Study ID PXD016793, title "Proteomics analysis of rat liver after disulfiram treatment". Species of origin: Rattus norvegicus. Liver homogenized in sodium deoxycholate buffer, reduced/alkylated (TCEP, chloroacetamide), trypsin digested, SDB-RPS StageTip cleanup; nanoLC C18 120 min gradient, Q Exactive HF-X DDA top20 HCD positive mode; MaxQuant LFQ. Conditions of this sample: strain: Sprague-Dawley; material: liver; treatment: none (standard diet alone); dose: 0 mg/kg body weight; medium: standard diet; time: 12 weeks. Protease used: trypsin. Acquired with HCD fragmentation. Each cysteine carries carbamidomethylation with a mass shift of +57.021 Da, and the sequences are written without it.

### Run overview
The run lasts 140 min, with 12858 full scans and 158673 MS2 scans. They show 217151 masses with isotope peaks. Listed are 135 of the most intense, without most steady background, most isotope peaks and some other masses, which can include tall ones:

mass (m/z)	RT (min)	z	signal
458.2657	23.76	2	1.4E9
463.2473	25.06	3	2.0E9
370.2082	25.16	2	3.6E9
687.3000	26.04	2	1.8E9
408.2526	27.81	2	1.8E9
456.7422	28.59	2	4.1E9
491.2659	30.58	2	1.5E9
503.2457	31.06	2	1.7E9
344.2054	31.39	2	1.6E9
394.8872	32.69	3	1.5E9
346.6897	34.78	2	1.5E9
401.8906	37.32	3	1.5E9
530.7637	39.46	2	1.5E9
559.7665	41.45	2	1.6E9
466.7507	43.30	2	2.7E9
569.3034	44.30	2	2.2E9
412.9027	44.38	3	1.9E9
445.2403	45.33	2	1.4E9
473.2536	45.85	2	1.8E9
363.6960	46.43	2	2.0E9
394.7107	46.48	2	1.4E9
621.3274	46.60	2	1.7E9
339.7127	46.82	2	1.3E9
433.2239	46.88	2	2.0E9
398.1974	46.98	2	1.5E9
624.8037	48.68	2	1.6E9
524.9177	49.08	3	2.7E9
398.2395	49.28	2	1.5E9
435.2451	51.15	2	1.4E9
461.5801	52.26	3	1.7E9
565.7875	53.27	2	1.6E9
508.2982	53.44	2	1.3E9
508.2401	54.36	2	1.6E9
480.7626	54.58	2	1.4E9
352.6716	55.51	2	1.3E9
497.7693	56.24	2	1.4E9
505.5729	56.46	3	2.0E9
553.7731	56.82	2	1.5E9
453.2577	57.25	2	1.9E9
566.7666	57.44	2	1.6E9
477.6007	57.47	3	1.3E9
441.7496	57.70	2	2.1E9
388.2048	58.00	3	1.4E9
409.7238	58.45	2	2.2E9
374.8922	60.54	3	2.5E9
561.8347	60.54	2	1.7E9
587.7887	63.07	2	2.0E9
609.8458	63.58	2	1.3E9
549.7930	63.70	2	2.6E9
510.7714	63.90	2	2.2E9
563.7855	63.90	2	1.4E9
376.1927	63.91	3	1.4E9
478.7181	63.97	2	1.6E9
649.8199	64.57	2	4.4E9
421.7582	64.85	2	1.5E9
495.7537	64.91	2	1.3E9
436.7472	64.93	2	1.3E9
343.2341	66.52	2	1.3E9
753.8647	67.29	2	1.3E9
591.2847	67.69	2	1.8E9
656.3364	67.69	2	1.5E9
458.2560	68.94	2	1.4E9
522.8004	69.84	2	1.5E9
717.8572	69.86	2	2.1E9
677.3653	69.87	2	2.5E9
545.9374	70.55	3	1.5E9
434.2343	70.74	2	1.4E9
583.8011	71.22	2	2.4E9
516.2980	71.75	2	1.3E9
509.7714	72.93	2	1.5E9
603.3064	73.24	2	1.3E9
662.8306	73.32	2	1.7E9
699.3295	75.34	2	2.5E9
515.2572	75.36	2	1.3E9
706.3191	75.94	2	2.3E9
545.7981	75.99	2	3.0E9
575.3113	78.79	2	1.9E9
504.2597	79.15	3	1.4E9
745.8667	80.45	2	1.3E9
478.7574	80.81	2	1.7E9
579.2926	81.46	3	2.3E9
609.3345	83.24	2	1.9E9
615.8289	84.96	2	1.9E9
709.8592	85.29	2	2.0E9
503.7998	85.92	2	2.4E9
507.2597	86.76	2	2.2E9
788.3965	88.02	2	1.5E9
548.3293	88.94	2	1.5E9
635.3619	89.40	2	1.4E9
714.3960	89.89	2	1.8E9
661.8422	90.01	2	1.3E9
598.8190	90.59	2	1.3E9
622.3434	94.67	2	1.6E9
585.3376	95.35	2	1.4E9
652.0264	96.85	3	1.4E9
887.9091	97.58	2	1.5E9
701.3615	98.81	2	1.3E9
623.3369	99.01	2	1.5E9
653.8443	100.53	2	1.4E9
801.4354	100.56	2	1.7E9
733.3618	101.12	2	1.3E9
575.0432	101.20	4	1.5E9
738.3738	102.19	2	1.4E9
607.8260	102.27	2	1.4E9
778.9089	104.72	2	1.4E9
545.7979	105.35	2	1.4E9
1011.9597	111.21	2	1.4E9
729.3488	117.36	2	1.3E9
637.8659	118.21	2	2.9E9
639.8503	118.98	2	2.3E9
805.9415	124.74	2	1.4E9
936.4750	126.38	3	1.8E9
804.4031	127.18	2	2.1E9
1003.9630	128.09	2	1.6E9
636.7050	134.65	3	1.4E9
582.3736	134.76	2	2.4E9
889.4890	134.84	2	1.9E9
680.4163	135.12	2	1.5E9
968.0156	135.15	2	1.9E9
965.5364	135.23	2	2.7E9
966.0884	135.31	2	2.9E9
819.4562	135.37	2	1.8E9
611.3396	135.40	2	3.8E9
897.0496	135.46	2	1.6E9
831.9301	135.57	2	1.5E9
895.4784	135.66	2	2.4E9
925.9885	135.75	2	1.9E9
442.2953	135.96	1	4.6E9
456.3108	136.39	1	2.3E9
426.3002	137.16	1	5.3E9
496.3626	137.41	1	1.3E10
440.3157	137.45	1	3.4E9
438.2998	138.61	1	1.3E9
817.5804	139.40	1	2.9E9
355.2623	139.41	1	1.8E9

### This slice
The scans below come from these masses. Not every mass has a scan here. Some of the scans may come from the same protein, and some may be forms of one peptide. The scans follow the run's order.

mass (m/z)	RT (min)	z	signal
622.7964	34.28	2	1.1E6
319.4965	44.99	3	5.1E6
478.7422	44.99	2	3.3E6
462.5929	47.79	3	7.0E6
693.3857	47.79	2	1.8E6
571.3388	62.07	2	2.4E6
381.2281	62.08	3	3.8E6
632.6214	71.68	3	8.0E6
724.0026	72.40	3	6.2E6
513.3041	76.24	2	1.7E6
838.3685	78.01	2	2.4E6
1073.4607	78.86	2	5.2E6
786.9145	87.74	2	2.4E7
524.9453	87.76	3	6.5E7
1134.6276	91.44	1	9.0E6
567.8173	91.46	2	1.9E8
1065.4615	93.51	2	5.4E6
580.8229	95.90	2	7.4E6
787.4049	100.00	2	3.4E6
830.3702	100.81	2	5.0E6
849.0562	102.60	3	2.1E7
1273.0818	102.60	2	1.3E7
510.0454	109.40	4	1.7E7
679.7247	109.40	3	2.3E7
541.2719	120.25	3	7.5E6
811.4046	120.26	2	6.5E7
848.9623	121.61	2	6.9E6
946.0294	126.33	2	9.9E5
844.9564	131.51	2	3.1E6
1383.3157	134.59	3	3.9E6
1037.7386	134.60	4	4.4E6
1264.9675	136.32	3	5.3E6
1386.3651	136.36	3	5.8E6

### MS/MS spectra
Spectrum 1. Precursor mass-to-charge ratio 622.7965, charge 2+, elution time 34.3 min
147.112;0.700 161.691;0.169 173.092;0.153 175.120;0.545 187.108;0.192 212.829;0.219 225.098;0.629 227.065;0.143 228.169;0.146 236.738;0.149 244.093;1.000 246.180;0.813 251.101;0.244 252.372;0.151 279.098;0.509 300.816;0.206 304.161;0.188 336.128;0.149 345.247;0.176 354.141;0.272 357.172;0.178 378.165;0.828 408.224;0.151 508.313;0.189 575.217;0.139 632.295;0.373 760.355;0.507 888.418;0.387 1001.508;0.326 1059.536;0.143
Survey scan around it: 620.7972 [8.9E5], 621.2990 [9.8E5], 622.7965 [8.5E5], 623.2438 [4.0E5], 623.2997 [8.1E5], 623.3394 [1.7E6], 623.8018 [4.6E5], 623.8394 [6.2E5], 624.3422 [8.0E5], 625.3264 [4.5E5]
Ions assigned:
175.120  y1
227.065  b2-NH3
244.093  b2
304.161  y2
357.172  b3
632.295  y5
760.355  y6
888.418  y7
1001.508  y8
Best candidate: DQLQQAQEER
Chance of being right: 0.99

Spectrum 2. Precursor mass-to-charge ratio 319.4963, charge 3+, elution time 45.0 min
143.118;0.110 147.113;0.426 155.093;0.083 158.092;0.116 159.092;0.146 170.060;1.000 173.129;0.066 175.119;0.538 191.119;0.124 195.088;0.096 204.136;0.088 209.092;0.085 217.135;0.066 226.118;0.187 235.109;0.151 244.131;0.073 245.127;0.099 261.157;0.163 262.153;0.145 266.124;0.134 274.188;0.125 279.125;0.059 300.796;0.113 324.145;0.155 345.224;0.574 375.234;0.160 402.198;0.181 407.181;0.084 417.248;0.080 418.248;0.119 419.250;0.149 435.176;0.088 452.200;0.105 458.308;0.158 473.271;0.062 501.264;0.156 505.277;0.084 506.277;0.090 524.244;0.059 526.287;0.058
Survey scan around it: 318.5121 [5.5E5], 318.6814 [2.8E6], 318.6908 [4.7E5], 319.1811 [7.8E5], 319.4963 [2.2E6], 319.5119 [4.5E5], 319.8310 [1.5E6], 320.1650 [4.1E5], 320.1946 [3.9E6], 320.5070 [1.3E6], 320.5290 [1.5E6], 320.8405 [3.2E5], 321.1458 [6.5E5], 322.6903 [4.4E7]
Ions assigned:
147.113  y1
159.092  immonium W
244.131  y2-NH3
261.157  y2
266.124  b4-H2O 2+
324.145  b2
435.176  b3-NH3
452.200  b3
505.277  y4
Best candidate: WHQPFNK
Chance of being right: 0.90

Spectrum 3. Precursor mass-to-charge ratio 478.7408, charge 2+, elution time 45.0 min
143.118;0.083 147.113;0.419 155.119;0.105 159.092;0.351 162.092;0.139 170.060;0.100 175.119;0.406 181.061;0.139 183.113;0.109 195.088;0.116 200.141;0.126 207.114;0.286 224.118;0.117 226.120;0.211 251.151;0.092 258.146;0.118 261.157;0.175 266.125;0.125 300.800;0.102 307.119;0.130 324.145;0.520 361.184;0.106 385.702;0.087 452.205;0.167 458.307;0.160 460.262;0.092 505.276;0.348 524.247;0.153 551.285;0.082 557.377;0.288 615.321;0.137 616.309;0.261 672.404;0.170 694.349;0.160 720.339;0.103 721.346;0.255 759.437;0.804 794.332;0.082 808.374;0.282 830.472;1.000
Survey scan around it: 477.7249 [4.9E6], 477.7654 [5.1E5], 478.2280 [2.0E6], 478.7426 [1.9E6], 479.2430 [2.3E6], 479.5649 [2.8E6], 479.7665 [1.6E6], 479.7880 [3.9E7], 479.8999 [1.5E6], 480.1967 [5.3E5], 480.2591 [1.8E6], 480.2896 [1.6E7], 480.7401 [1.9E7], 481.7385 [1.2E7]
The same neutral mass as scan 2, in a different charge state and at about the same time. Shared peaks include that scan's b2, b3, y1, y2 and y4.
Ions assigned:
147.113  y1
159.092  immonium W
261.157  y2
266.125  b4-H2O 2+
324.145  b2
385.702  y6 2+
452.205  b3
505.276  y4
616.309  y5-NH3
Best candidate: WHQPFNK
Chance of being right: 0.99

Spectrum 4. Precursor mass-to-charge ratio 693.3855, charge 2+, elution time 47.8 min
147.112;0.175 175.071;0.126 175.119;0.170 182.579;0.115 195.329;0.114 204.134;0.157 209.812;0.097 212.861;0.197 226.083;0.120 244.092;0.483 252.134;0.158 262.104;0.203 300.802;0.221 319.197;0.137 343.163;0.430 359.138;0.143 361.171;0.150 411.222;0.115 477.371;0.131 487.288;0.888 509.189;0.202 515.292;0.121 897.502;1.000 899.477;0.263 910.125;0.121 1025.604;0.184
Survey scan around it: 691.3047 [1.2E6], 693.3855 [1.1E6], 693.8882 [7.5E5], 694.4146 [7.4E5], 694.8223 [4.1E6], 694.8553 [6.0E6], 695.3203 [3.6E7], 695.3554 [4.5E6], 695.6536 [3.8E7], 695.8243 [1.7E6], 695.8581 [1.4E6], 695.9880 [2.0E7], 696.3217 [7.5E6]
Ions assigned:
147.112  y1
175.071  b2
244.092  b3-H2O
262.104  b3
319.197  y3
343.163  b4-H2O
361.171  b4
411.222  int PVVD
487.288  y5
897.502  y9
899.477  b9
1025.604  y10
Best candidate: SSSVKPVVDPATAK
Chance of being right: 0.99

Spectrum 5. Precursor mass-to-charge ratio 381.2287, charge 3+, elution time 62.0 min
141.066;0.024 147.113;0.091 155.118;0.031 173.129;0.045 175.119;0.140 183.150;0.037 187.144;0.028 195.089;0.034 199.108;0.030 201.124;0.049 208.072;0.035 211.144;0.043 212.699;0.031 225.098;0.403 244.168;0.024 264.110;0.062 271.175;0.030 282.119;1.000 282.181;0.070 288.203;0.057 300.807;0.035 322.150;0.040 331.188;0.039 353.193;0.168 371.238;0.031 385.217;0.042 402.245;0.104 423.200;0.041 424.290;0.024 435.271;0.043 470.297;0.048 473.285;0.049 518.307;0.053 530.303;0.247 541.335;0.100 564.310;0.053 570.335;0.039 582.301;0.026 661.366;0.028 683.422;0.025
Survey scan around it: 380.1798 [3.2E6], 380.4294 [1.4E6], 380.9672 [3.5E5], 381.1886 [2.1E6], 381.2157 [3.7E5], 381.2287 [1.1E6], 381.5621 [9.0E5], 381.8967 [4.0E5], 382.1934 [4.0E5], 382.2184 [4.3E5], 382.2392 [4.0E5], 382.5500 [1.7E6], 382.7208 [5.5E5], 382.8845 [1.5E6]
Ions assigned:
175.119  y1
288.203  y2
385.217  y3-NH3
402.245  y3
470.297  b4
473.285  y4
530.303  y5
541.335  b5
Best candidate: KLLDAAGANLR
Chance of being right: 0.99

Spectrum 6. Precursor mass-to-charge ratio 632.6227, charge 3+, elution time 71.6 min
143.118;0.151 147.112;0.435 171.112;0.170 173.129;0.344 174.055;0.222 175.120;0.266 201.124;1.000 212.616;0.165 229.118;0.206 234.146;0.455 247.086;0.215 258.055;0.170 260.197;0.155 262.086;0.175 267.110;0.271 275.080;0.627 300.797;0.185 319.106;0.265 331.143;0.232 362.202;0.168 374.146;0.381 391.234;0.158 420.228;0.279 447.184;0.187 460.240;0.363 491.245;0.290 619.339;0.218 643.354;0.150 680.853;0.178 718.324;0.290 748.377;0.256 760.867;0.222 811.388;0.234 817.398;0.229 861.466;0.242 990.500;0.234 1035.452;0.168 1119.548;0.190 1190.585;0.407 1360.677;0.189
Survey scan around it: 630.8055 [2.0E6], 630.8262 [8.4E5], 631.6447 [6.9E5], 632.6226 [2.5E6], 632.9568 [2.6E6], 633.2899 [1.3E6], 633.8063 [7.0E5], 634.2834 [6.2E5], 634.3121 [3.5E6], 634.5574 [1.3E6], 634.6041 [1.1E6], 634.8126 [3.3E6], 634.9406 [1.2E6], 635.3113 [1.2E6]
Ions assigned:
143.118  int GL-CO
147.112  y1
171.112  int GL
234.146  y2
247.086  a2
258.055  b2-NH3
262.086  int CT
275.080  b2
319.106  int TCG
331.143  int CGL
362.202  y3
491.245  y4
619.339  y5
680.853  y12 2+
748.377  y6
760.867  y13 2+
811.388  y14 2+
861.466  y7
990.500  y8
1119.548  y9
1190.585  y10
Best candidate: NCTCGLAEELEKEQSK
Chance of being right: 0.99

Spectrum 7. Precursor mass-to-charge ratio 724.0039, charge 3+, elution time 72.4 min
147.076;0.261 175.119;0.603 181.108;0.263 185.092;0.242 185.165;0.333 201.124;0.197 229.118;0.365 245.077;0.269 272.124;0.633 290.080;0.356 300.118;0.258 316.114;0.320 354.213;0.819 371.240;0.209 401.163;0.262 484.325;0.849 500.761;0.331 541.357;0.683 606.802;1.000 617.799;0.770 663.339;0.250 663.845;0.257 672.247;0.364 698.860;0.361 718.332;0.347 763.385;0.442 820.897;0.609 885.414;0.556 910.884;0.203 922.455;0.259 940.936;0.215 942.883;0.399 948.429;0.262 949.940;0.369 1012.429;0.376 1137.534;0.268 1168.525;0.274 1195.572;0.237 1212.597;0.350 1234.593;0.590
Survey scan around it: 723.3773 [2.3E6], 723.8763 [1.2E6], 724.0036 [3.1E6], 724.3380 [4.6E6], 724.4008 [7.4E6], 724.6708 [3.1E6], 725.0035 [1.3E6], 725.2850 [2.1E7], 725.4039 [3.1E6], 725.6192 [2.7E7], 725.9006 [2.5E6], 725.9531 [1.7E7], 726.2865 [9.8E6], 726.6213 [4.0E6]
Ions assigned:
175.119  y1
201.124  int VE-CO
229.118  int VE
245.077  int ED
272.124  b3
300.118  int PDS
316.114  int DEA
401.163  b4
500.761  y8 2+
541.357  y4
606.802  y10 2+
663.339  y11 2+
663.845  y11 2+ iso1
672.247  int PDSEQD
698.860  y12 2+
718.332  parent-NH3 3+
763.385  y13 2+
820.897  y14 2+
885.414  y15 2+
940.936  y16-H2O 2+
949.940  y16 2+
1195.572  y10-NH3
1212.597  y10
Best candidate: GDVEEDEAIPDSEQDIRPR
Chance of being right: 0.99

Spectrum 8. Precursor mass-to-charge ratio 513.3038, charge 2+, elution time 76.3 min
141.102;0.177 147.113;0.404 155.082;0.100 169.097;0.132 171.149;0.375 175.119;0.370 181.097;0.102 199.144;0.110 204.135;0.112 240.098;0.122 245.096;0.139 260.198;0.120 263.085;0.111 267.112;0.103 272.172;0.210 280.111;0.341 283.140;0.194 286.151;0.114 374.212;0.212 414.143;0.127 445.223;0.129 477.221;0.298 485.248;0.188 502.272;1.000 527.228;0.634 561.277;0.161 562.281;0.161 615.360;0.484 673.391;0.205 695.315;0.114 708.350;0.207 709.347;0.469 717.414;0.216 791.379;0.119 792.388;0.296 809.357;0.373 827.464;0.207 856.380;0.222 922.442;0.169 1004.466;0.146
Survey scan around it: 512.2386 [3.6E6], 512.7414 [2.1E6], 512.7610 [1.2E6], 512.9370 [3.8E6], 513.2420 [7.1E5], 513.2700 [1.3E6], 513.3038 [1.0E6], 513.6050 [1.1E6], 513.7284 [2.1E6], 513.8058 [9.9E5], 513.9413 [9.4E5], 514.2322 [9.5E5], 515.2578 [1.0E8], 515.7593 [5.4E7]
Ions assigned: nothing assigned
Best candidate: unknown
A peptide near this m/z would explain some peaks: HEM[Oxidation]LPANLIQAQR, 3+, precursor 512.94. Ions: y1 175.119, y3 374.212, b3 414.143, y4 502.272, b4 527.228, y5 615.360, b6 695.315, b7 809.357, b8 922.442

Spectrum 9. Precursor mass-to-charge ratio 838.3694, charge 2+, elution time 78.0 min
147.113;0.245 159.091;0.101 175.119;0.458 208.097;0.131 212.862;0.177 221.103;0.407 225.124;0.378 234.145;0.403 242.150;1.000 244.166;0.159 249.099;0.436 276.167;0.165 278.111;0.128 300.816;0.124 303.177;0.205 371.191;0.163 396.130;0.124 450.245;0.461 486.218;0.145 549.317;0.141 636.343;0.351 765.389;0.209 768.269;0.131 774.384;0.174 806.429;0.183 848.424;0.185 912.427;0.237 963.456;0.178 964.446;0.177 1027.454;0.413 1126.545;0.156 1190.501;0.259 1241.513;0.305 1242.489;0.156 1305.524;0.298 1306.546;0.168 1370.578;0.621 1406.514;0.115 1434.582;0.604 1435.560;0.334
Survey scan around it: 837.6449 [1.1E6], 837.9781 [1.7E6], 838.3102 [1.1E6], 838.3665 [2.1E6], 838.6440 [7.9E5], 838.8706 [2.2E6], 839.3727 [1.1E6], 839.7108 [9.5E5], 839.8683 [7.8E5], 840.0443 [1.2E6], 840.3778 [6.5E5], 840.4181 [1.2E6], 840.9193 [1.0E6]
Ions assigned:
175.119  y1
225.124  b2-NH3
242.150  b2
303.177  y2
371.191  b3
450.245  y3
486.218  b4
549.317  y4
636.343  y5
765.389  y6
848.424  y7-CH4SO
912.427  y7
963.456  y8-CH4SO
1027.454  y8
1190.501  y9
1305.524  y10
1370.578  y11-CH4SO
1434.582  y11
Best candidate: LQEDYDM[Oxidation]ESVFQR
Chance of being right: 0.99

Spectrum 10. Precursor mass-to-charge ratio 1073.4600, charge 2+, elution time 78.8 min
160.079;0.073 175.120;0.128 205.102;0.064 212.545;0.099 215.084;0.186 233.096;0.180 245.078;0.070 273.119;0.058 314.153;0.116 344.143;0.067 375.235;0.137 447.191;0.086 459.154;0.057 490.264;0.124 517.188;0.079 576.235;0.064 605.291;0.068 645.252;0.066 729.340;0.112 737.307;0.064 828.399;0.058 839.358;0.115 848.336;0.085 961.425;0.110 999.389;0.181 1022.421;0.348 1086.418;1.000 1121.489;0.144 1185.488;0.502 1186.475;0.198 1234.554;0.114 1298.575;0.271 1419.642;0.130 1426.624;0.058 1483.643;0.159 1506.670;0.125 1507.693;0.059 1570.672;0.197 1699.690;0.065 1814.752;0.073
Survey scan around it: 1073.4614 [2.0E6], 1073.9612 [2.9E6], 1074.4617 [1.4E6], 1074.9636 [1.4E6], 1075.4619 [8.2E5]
Ions assigned:
175.120  y1
205.102  a2
215.084  b2-H2O
233.096  b2
245.078  int DE
273.119  int SGQ
314.153  b3-H2O
344.143  int VDE
375.235  y3
447.191  b4
490.264  y4
576.235  b5
605.291  y5
645.252  b6-H2O
839.358  y7
848.336  b8
961.425  b9
999.389  y8
1022.421  y9-CH4SO
1086.418  y9
1121.489  y10-CH4SO
1185.488  y10
1298.575  y11
1426.624  y12
1483.643  y13
1570.672  y14
1814.752  y16
Best candidate: MTVDESGQLVSCSM[Oxidation]DDTVR
Chance of being right: 0.99

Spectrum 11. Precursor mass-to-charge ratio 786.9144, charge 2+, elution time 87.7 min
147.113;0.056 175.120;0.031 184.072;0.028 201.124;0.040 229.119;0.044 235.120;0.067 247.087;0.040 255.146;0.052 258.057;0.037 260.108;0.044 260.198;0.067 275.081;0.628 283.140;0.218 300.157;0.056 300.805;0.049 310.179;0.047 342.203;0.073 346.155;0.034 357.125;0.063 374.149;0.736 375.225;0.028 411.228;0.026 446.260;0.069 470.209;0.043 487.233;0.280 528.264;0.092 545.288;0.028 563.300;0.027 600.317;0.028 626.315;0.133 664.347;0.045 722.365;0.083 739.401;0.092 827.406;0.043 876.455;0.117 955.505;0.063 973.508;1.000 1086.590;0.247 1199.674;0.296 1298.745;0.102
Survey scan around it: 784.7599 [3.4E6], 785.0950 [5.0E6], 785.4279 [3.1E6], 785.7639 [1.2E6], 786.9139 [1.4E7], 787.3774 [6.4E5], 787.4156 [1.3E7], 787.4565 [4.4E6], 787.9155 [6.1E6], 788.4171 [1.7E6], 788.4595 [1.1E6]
Ions assigned:
147.113  y1
235.120  int PH
247.087  a2
258.057  b2-NH3
260.108  int CV
275.081  b2
310.179  y2
346.155  a3
357.125  b3-NH3
374.149  b3
411.228  y3
470.209  b4-NH3
487.233  b4
600.317  b5
626.315  y6
722.365  y7-NH3
739.401  y7
876.455  y8
955.505  y9-H2O
973.508  y9
1086.590  y10
1199.674  y11
1298.745  y12
Best candidate: NCVILPHIGSATYK
Chance of being right: 0.99

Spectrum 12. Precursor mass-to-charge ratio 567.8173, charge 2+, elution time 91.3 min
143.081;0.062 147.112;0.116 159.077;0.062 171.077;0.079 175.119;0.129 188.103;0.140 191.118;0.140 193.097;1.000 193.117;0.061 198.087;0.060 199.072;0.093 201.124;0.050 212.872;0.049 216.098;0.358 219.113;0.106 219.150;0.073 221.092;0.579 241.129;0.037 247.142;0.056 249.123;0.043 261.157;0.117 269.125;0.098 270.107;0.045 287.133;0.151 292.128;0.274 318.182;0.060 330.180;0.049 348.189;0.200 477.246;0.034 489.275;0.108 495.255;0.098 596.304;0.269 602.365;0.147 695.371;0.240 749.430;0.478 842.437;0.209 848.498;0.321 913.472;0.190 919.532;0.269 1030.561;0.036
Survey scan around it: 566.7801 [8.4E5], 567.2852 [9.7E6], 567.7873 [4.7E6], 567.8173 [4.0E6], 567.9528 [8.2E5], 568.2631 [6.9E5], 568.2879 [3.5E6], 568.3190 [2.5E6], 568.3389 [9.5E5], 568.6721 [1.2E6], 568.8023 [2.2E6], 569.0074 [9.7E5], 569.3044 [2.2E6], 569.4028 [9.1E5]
Ions assigned:
175.119  y1
188.103  a2
198.087  b2-H2O
199.072  b2-NH3
216.098  b2
269.125  b3-H2O
270.107  b3-NH3
287.133  b3
318.182  int AVF
489.275  y4
602.365  y5
749.430  y6
848.498  y7
919.532  y8
Best candidate: NTAVFINISR
Chance of being right: 0.99

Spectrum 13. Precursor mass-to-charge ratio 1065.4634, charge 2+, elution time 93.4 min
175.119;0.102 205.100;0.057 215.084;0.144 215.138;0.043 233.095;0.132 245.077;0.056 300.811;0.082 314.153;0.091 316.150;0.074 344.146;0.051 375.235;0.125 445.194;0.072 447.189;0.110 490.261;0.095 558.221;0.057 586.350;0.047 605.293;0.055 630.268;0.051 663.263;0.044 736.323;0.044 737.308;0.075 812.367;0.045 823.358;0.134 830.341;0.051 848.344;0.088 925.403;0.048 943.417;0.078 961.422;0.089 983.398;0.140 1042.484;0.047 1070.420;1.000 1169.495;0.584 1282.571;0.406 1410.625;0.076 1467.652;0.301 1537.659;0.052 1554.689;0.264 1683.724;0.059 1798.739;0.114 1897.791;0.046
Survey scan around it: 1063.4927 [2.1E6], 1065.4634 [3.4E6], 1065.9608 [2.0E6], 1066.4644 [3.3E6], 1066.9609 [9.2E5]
Compared with scan 10, this peptide measures about 15.99 Da lighter. The peaks in common include scan 10's b2, b4, b8, b9, y1, y3, y4 and y5. Moved by the same mass: scan 10's y7 to 823.358, y8 to 983.398, y9 to 1070.420, y10 to 1169.495, y11 to 1282.571.
Ions assigned:
175.119  y1
205.100  a2
215.084  b2-H2O
233.095  b2
245.077  int DE
314.153  b3-H2O
316.150  int TVD
344.146  int VDE
375.235  y3
445.194  int TVDE
447.189  b4
490.261  y4
558.221  b5-H2O
605.293  y5
663.263  b6
736.323  y6
823.358  y7
830.341  b8-H2O
848.344  b8
943.417  b9-H2O
961.422  b9
983.398  y8
1042.484  b10-H2O
1070.420  y9
1169.495  y10
1282.571  y11
1410.625  y12
1467.652  y13
1537.659  y14-NH3
1554.689  y14
1683.724  y15
1798.739  y16
1897.791  y17
Best candidate: MTVDESGQLVSCSMDDTVR
Chance of being right: 0.99

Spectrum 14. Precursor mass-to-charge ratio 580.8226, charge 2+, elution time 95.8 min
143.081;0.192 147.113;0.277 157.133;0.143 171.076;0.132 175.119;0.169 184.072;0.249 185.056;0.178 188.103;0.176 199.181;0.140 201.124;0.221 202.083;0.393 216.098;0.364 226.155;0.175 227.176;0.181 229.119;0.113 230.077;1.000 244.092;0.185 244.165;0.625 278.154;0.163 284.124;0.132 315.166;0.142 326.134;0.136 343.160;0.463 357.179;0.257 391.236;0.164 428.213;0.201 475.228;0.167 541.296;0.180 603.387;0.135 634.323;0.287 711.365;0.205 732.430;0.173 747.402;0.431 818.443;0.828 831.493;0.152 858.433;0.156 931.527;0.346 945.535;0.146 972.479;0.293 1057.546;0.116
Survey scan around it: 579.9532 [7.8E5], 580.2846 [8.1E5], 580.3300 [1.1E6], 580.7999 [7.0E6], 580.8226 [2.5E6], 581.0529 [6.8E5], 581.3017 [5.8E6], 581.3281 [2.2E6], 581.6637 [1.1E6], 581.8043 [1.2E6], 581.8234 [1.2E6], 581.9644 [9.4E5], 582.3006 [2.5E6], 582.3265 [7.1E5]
Ions assigned:
147.113  y1
188.103  a2
216.098  b2
226.155  y2-H2O
244.165  y2
315.166  int TNV
343.160  int NVE
603.387  y5
732.430  y6
831.493  y7
945.535  y8
Best candidate: NTNVEVFLPK
Chance of being right: 0.90

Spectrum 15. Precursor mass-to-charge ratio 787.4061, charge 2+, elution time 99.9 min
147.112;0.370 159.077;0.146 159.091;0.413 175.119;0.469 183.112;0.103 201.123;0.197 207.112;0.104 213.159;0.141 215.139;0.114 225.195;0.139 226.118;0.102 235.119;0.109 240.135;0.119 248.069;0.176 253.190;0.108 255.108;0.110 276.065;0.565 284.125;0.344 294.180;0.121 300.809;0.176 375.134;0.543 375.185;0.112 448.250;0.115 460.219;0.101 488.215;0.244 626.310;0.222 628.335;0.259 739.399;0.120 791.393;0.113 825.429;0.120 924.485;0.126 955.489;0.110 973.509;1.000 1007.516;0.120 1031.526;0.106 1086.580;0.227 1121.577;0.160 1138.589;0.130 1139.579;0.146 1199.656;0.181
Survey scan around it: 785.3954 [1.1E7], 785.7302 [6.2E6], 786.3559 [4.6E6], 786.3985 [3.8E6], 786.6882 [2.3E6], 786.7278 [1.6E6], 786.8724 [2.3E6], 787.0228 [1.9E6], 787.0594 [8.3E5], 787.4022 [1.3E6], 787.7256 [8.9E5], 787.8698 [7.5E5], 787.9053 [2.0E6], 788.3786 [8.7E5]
Against scan 11, this peptide measures about 0.98 Da heavier. Shared peaks include that scan's y1, y6, y7, y9, y10 and y11. Moved by the same mass: scan 11's b2 to 276.065, b3 to 375.134, b4 to 488.215.
Ions assigned:
147.112  y1
159.077  int SA
213.159  int VI
235.119  int PH
248.069  a2
276.065  b2
375.134  b3
460.219  a4
488.215  b4
626.310  y6
739.399  y7
955.489  y9-H2O
973.509  y9
1086.580  y10
1199.656  y11
Best candidate: N[Deamidated]CVILPHIGSATYK
Chance of being right: 0.99

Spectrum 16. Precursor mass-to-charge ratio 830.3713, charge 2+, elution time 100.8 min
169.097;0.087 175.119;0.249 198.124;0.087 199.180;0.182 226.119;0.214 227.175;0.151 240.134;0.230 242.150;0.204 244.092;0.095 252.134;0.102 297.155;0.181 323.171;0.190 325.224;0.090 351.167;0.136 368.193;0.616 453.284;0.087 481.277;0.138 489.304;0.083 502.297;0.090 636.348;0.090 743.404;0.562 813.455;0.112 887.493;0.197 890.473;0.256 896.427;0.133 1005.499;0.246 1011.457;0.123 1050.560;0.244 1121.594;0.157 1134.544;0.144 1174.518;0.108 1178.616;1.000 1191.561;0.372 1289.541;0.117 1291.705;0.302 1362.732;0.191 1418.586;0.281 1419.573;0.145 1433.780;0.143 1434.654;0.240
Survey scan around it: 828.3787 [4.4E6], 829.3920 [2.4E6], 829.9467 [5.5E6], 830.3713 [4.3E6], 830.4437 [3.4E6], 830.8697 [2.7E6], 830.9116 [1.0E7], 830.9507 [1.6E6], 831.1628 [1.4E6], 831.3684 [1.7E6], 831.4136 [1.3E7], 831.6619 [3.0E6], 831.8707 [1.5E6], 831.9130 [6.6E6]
Relative to scan 9, the neutral mass is about 16.00 Da lighter. Shared peaks include scan 9's b2, y1 and y5. Shifted by that mass: scan 9's y7 to 896.427, y8 to 1011.457, y9 to 1174.518, y10 to 1289.541, y11 to 1418.586.
Ions assigned:
175.119  y1
242.150  b2
636.348  y5
896.427  y7
1011.457  y8
1174.518  y9
1289.541  y10
1418.586  y11
Best candidate: LQEDYDMESVFQR
Chance of being right: 0.99
Likely co-fragmented peptide: ILDQGEDFPASELAR, 2+, precursor 830.91. Ions: b2 227.175, y7 743.404, y8 890.473, y9 1005.499, y10 1134.544, y11 1191.561, y13 1434.654

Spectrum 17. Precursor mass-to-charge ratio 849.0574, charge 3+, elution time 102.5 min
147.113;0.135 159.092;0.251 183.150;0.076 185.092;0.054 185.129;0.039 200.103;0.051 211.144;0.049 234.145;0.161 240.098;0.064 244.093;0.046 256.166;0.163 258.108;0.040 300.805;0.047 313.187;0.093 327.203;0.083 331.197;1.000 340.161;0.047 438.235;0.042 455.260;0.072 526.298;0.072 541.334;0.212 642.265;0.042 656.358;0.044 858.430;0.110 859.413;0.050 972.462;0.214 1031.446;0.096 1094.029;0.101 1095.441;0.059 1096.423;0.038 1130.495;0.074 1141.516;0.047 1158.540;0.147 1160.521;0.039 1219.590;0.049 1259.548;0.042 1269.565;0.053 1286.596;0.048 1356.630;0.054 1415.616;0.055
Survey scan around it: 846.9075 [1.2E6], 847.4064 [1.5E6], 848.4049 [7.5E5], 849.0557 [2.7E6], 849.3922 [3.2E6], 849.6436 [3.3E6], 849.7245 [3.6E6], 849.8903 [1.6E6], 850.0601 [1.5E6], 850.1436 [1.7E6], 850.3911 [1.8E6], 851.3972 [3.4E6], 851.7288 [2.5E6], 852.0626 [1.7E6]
Ions assigned:
147.113  y1
159.092  immonium W
183.150  int PI-CO
185.092  int PS
185.129  int AL
200.103  int AQ
211.144  int PI
234.145  y2
240.098  int EQ-H2O
256.166  b3
258.108  int EQ
313.187  y3-H2O
327.203  b4
331.197  y3
438.235  b5-NH3
455.260  b5
526.298  b6
541.334  y5
656.358  y6
858.430  y8
972.462  y9
1031.446  b10
1130.495  b11
1141.516  y10-NH3
1158.540  y10
1259.548  b12
1269.565  y11-NH3
1286.596  y11
Best candidate: AALAQATDCEVEQWNSDDPIPSK
Chance of being right: 0.99

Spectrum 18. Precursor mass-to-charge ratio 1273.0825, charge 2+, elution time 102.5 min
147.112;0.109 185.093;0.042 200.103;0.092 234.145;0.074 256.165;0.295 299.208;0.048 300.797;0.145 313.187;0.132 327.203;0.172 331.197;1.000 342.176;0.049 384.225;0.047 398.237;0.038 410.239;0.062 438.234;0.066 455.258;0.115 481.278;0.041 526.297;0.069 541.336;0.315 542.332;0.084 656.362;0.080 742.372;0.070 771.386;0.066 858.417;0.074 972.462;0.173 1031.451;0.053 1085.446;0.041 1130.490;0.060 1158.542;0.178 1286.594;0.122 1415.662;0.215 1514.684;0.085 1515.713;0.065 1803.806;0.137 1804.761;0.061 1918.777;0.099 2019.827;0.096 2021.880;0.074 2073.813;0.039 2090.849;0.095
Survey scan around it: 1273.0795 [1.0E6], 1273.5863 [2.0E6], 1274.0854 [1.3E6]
Same neutral mass as scan 17, at another charge and at about the same time. The peaks in common include scan 17's y2, y3, y5, y6, y8, y9, y10 and y11.
Ions assigned:
147.112  y1
185.093  int PS
200.103  int AQ
234.145  y2
256.165  b3
299.208  a4
313.187  y3-H2O
327.203  b4
331.197  y3
384.225  int ALAQ
438.234  b5-NH3
455.258  b5
526.297  b6
541.336  y5
656.362  y6
742.372  b8
771.386  y7
858.417  y8
972.462  y9
1031.451  b10
1158.542  y10
1286.594  y11
1415.662  y12
1803.806  y15
2019.827  y17
Best candidate: AALAQATDCEVEQWNSDDPIPSK
Chance of being right: 0.99

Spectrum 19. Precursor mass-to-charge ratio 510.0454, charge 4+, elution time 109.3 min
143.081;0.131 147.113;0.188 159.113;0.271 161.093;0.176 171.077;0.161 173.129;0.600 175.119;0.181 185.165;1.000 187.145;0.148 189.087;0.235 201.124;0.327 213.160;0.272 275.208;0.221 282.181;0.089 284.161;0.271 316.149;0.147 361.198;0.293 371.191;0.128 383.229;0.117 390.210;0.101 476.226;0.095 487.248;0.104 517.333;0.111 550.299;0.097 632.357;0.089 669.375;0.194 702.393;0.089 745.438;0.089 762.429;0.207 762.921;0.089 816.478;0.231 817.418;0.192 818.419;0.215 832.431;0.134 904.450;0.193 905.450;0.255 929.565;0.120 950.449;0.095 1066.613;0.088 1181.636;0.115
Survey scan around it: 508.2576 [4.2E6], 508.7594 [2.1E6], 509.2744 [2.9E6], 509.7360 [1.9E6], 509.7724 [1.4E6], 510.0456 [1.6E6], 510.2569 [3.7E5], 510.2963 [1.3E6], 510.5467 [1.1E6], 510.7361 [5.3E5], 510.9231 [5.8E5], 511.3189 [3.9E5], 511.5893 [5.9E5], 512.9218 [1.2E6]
Ions assigned:
147.113  y1
185.165  a2
213.160  b2
275.208  y2
282.181  b3-H2O
371.191  int VGVD
383.229  b4-H2O
517.333  y4
632.357  y5
669.375  y12 2+
745.438  y6
762.429  y14 2+
816.478  y7
929.565  y8
1066.613  y9
1181.636  y10
Best candidate: VISTLSVGVDHLALDEIKK
Chance of being right: 0.99
Likely co-fragmented peptide: LSDLLDWR, 2+, precursor 509.27. Ions: y1 175.119, b2 201.124, b3 316.149, y2 361.198, y3 476.226, y5 702.393, y6 817.418, y7 904.450

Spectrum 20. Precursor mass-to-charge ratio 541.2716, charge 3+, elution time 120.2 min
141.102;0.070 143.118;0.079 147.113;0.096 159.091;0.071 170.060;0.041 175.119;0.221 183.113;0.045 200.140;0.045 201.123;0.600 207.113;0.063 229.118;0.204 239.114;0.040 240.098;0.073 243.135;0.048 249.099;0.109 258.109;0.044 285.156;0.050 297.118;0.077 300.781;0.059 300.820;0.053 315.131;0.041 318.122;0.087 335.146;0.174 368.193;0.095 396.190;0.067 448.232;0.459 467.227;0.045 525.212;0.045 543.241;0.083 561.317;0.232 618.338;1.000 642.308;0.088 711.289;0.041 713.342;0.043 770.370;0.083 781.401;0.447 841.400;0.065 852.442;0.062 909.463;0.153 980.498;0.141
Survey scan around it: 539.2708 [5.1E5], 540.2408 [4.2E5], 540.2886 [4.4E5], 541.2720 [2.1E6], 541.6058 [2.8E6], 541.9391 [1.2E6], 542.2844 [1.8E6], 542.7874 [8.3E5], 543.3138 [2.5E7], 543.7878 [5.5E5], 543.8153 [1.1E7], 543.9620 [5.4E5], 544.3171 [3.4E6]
Ions assigned:
175.119  y1
201.123  a2
229.118  b2
240.098  int EQ-H2O
243.135  int LE
258.109  int EQ
285.156  int QGV
297.118  int EQG-H2O
315.131  int EQG
318.122  y2-NH3
335.146  y2
448.232  y3
543.241  b5
561.317  y4
618.338  y5
642.308  b6
713.342  b7
770.370  b8
781.401  y6
841.400  b9
852.442  y7
909.463  y8
980.498  y9
Best candidate: DLEQGVAGAYGLLCR
Chance of being right: 0.99

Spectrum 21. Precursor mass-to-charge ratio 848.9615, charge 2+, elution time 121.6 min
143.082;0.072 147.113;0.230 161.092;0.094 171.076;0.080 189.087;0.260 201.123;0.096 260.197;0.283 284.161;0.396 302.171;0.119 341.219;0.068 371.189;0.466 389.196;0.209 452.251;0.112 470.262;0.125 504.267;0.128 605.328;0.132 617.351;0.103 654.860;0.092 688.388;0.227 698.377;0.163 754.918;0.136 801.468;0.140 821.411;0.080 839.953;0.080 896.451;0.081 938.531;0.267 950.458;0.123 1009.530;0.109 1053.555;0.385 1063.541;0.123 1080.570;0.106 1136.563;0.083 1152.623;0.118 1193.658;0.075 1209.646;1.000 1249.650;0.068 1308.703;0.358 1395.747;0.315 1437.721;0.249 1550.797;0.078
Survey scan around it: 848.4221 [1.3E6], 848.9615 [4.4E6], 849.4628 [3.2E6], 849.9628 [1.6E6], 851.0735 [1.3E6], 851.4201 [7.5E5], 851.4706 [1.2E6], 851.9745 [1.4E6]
Ions assigned:
147.113  y1
161.092  a2
171.076  b2-H2O
189.087  b2
201.123  int LS
260.197  y2
284.161  b3-H2O
302.171  b3
371.189  b4-H2O
470.262  b5-H2O
504.267  y4
605.328  y11 2+
617.351  y5
654.860  y12 2+
688.388  y6
698.377  y13 2+
754.918  y14 2+
801.468  y7
839.953  parent-H2O 2+
896.451  b9
938.531  y8
1009.530  b10
1053.555  y9
1080.570  b11
1152.623  y10
1193.658  b12
1209.646  y11
1395.747  y13
1437.721  b14
1550.797  b15
Best candidate: STLSVGVDHLALDEIK
Chance of being right: 0.99

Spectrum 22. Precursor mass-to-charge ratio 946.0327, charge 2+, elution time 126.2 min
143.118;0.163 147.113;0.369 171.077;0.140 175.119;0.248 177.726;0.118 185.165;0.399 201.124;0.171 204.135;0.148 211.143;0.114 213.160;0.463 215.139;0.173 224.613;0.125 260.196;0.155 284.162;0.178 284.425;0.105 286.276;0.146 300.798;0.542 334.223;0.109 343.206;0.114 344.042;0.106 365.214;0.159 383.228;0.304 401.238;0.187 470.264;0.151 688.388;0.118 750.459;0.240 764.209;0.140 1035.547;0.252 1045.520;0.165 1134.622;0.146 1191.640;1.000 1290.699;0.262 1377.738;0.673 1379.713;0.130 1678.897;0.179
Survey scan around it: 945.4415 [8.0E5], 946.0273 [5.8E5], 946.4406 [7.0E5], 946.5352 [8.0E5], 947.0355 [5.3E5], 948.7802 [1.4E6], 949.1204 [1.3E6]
Compared with scan 19, this peptide measures about 146.10 Da lighter. The peaks in common include that scan's b2 and y1. Shifted by that mass: scan 19's y10 to 1035.547 (y9 here).
Ions assigned:
147.113  y1
185.165  a2
201.124  int IS
213.160  b2
215.139  int TL
260.196  y2
383.228  b4-H2O
401.238  b4
688.388  y6
1035.547  y9
1134.622  y10
1191.640  y11
1290.699  y12
1377.738  y13
1678.897  y16
Best candidate: VISTLSVGVD[Dehydrated]HLALDEIK
Chance of being right: 0.85

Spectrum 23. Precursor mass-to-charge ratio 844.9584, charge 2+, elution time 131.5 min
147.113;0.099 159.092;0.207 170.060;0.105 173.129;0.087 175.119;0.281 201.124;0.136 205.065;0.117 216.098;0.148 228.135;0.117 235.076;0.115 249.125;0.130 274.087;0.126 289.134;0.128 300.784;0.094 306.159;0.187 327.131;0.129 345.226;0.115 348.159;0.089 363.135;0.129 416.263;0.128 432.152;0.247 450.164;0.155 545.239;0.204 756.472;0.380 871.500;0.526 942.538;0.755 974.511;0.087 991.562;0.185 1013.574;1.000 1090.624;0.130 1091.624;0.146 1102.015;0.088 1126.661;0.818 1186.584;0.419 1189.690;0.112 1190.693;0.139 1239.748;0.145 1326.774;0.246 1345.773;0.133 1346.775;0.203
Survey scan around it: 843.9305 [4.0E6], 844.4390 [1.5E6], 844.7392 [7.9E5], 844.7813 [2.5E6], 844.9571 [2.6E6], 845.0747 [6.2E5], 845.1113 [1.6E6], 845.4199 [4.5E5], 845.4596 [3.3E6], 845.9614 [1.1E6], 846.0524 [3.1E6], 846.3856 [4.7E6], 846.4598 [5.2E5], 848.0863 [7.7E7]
Ions assigned:
173.129  int SL-CO
175.119  y1
201.124  int SL
216.098  b2
228.135  int NL
235.076  int M[Oxidation]S
345.226  y3
348.159  int M[Oxidation]SL
363.135  b3
416.263  y4
432.152  b4-H2O
450.164  b4
545.239  b5-H2O
756.472  y7
871.500  y8
942.538  y9
1013.574  y10
1126.661  y11
1239.748  y12
1326.774  y13
Best candidate: NTM[Oxidation]SLLAAN[Deamidated]NLLAGLR
Chance of being right: 0.95

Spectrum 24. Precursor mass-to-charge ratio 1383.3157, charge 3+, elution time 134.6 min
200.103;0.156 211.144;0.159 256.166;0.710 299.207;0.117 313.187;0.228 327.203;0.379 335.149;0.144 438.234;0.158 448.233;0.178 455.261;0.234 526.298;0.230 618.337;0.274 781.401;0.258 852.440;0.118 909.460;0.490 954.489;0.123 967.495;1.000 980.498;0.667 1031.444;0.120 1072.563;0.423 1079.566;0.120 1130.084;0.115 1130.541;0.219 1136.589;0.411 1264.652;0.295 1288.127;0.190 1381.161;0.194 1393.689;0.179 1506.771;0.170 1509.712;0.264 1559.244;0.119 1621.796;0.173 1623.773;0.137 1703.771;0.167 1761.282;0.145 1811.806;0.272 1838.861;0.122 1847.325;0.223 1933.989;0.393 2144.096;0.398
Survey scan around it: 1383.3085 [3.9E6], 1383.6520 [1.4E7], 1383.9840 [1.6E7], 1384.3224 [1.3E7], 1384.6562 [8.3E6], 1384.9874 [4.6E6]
Against scan 18, the neutral mass is about 1602.77 Da heavier. The peaks in common include scan 18's b3, b4, b5, b6 and b10. Moved by the same mass: that scan's y3 to 1933.989 (y18 here), y5 to 2144.096 (y20 here).
Ions assigned:
200.103  int AQ
211.144  int PI
256.166  b3
299.207  a4
313.187  int LAQ
327.203  b4
335.149  y2
438.234  b5-NH3
448.233  y3
455.261  b5
526.298  b6
618.337  y5
781.401  y6
852.440  y7
909.460  y8
967.495  y18 2+
980.498  y9
1031.444  b10
1072.563  y20 2+
1079.566  y10
1130.084  y21 2+
1136.589  y11
1264.652  y12
1288.127  y24 2+
1381.161  y25 2+
1393.689  y13
1506.771  y14
1509.712  y27 2+
1559.244  y28 2+
1621.796  y15
1623.773  y29 2+
1703.771  y30 2+
1811.806  y32 2+
1847.325  y33 2+
1933.989  y18
2144.096  y20
Best candidate: AALAQATDCEVEQWNSDDPIPSKDLEQGVAGAYGLLCR
Chance of being right: 0.99

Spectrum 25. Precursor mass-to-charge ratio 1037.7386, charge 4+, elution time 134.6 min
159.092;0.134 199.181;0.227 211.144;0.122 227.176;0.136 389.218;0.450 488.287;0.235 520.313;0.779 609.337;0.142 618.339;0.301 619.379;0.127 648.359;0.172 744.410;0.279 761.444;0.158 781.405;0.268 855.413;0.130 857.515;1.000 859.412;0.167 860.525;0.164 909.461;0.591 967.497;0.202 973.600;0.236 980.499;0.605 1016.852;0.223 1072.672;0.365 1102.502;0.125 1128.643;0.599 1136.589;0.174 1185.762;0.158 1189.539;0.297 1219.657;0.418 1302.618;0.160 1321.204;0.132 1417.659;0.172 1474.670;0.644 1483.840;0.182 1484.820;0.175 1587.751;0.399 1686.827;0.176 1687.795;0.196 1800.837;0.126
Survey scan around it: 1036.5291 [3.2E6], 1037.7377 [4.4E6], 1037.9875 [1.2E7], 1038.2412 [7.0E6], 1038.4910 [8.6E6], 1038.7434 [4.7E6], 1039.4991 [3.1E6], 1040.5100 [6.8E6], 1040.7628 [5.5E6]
Same neutral mass as scan 24, at another charge and at about the same time. The peaks in common include scan 24's y5, y6, y8, y9, y11 and y18 2+.
Ions assigned:
159.092  immonium W
609.337  b7-H2O
618.339  y5
781.405  y6
909.461  y8
967.497  y18 2+
980.499  y9
1136.589  y11
Best candidate: AALAQATDCEVEQWNSDDPIPSKDLEQGVAGAYGLLCR
Chance of being right: 0.60

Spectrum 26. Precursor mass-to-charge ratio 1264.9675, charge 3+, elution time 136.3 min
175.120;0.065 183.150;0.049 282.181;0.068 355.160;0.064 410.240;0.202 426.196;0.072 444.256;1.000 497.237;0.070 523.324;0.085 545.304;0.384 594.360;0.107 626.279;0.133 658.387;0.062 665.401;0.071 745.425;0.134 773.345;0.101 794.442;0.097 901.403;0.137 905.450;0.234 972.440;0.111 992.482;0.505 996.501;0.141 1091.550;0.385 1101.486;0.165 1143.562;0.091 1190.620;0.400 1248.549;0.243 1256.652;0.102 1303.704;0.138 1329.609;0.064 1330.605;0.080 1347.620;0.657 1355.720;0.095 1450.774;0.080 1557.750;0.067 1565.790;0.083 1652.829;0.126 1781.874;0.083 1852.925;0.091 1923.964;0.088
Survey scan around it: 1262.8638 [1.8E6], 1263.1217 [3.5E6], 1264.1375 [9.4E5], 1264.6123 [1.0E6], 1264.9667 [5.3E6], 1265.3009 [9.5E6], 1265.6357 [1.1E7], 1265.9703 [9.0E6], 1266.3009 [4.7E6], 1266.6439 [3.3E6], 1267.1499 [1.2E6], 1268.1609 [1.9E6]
Ions assigned:
175.120  y1
282.181  int PIA
355.160  b3
410.240  int PIAQ
426.196  b4
444.256  y4
497.237  b5
523.324  int PIAQL
545.304  y5
594.360  int PIAQLA
626.279  b6
658.387  y6
745.425  y7
773.345  b7
901.403  b8
905.450  y8
972.440  b9
992.482  y9
1091.550  y10
1101.486  b10
1190.620  y11
1248.549  b11
1303.704  y12
1329.609  b12-H2O
1330.605  b12-NH3
1347.620  b12
1450.774  y13
1557.750  b14
1565.790  y14
1652.829  y15
1781.874  y16
1852.925  y17
Best candidate: PQEAAEFQAEFVPIAQLAAESDFIVVSCSLTPATR
Chance of being right: 0.99

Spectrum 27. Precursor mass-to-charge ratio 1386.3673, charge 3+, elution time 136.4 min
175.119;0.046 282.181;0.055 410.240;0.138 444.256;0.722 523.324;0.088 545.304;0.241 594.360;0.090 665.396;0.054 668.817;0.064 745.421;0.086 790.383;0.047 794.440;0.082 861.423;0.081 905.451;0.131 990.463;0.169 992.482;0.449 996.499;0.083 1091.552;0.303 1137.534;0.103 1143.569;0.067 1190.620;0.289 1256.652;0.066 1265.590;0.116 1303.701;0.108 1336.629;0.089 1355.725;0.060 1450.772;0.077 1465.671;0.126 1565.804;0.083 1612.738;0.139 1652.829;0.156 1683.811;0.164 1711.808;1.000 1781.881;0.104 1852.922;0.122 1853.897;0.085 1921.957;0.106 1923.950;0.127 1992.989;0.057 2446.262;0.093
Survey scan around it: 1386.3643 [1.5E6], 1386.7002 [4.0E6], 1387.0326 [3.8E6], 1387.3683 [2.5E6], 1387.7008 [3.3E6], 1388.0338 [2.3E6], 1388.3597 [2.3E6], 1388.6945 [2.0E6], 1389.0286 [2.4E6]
Against scan 26, this peptide measures about 364.20 Da heavier. Recurring here: scan 26's y10, y11, y12, y13, y14, y15, y16 and y17. Moved by the same mass: that scan's b4 to 790.383 (b7 here), b5 to 861.423 (b8 here), b6 to 990.463 (b9 here), b7 to 1137.534 (b10 here), b8 to 1265.590 (b11 here).
Ions assigned:
175.119  y1
282.181  int PIA
410.240  int PIAQ
444.256  y4
523.324  int PIAQL
545.304  y5
594.360  int PIAQLA
668.817  b12 2+
745.421  y7
790.383  b7
861.423  b8
905.451  y8
990.463  b9
992.482  y9
1091.552  y10
1137.534  b10
1190.620  y11
1265.590  b11
1303.701  y12
1336.629  b12
1450.772  y13
1465.671  b13
1565.804  y14
1612.738  b14
1652.829  y15
1683.811  a15
1711.808  b15
1781.881  y16
1852.922  y17
1921.957  b17
1923.950  y18
1992.989  b18
2446.262  y23
Best candidate: [Gln->pyro-Glu]-QPRPQEAAEFQAEFVPIAQLAAESDFIVVSCSLTPATR
Chance of being right: 0.99

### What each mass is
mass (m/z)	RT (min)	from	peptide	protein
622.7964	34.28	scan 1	DQLQQAQEER	Gripap1
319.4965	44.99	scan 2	WHQPFNK	Serpinb9
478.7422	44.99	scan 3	WHQPFNK	Serpinb9
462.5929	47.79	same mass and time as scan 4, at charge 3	SSSVKPVVDPATAK	Ciapin1
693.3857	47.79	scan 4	SSSVKPVVDPATAK	Ciapin1
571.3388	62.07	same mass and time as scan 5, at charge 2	KLLDAAGANLR	Grhpr
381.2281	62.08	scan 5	KLLDAAGANLR	Grhpr
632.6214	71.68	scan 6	NCTCGLAEELEKEQSK	Ciapin1
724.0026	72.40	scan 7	GDVEEDEAIPDSEQDIRPR	Tnpo1
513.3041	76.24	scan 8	not assigned	-
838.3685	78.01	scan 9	LQEDYDM[Oxidation]ESVFQR	Serpinb9
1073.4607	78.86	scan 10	MTVDESGQLVSCSM[Oxidation]DDTVR	Wdr1
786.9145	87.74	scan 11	NCVILPHIGSATYK	Grhpr
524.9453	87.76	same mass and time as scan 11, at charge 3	NCVILPHIGSATYK	Grhpr
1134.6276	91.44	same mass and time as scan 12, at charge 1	NTAVFINISR	Grhpr
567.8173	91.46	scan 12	NTAVFINISR	Grhpr
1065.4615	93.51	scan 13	MTVDESGQLVSCSMDDTVR	Wdr1
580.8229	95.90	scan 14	NTNVEVFLPK	Serpinb9
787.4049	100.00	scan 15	N[Deamidated]CVILPHIGSATYK	Grhpr
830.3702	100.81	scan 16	LQEDYDMESVFQR	Serpinb9
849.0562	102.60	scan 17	AALAQATDCEVEQWNSDDPIPSK	a variant or close relative of Grhpr
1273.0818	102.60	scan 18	AALAQATDCEVEQWNSDDPIPSK	a variant or close relative of Grhpr
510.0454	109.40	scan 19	VISTLSVGVDHLALDEIKK	Grhpr
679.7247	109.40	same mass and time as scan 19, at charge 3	VISTLSVGVDHLALDEIKK	Grhpr
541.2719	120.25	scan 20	DLEQGVAGAYGLLCR	Grhpr
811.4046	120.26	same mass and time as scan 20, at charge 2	DLEQGVAGAYGLLCR	Grhpr
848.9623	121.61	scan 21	STLSVGVDHLALDEIK	Grhpr
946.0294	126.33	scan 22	VISTLSVGVD[Dehydrated]HLALDEIK	Grhpr
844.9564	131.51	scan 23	NTM[Oxidation]SLLAAN[Deamidated]NLLAGLR	Grhpr
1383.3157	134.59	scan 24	AALAQATDCEVEQWNSDDPIPSKDLEQGVAGAYGLLCR	a variant or close relative of Grhpr
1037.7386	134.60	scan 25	AALAQATDCEVEQWNSDDPIPSKDLEQGVAGAYGLLCR (uncertain)	a variant or close relative of Grhpr, if the peptide is right
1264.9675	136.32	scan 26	PQEAAEFQAEFVPIAQLAAESDFIVVSCSLTPATR	Grhpr
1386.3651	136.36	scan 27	[Gln->pyro-Glu]-QPRPQEAAEFQAEFVPIAQLAAESDFIVVSCSLTPATR	Grhpr

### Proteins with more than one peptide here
- Scans 2, 3, 9, 14 and 16: 3 peptides of Serpin family B member 9 (Serpinb9, A0A8I6A0T8). These scans cover residues 193-199, 284-293 and 296-308 of its 396 residues.
- Scans 4 and 6: 2 peptides of Anamorsin (Ciapin1, Q5XID1). These scans cover residues 181-194 and 246-261 of its 309 residues.
- Scans 5, 11, 12, 15, 17, 18, 19, 20, 21, 22, 23, 24, 26 and 27: 12 peptides of Glyoxylate reductase/hydroxypyruvate reductase (Grhpr, A0A8J8XIM5) or of its close relatives. Scan 25 may belong here too.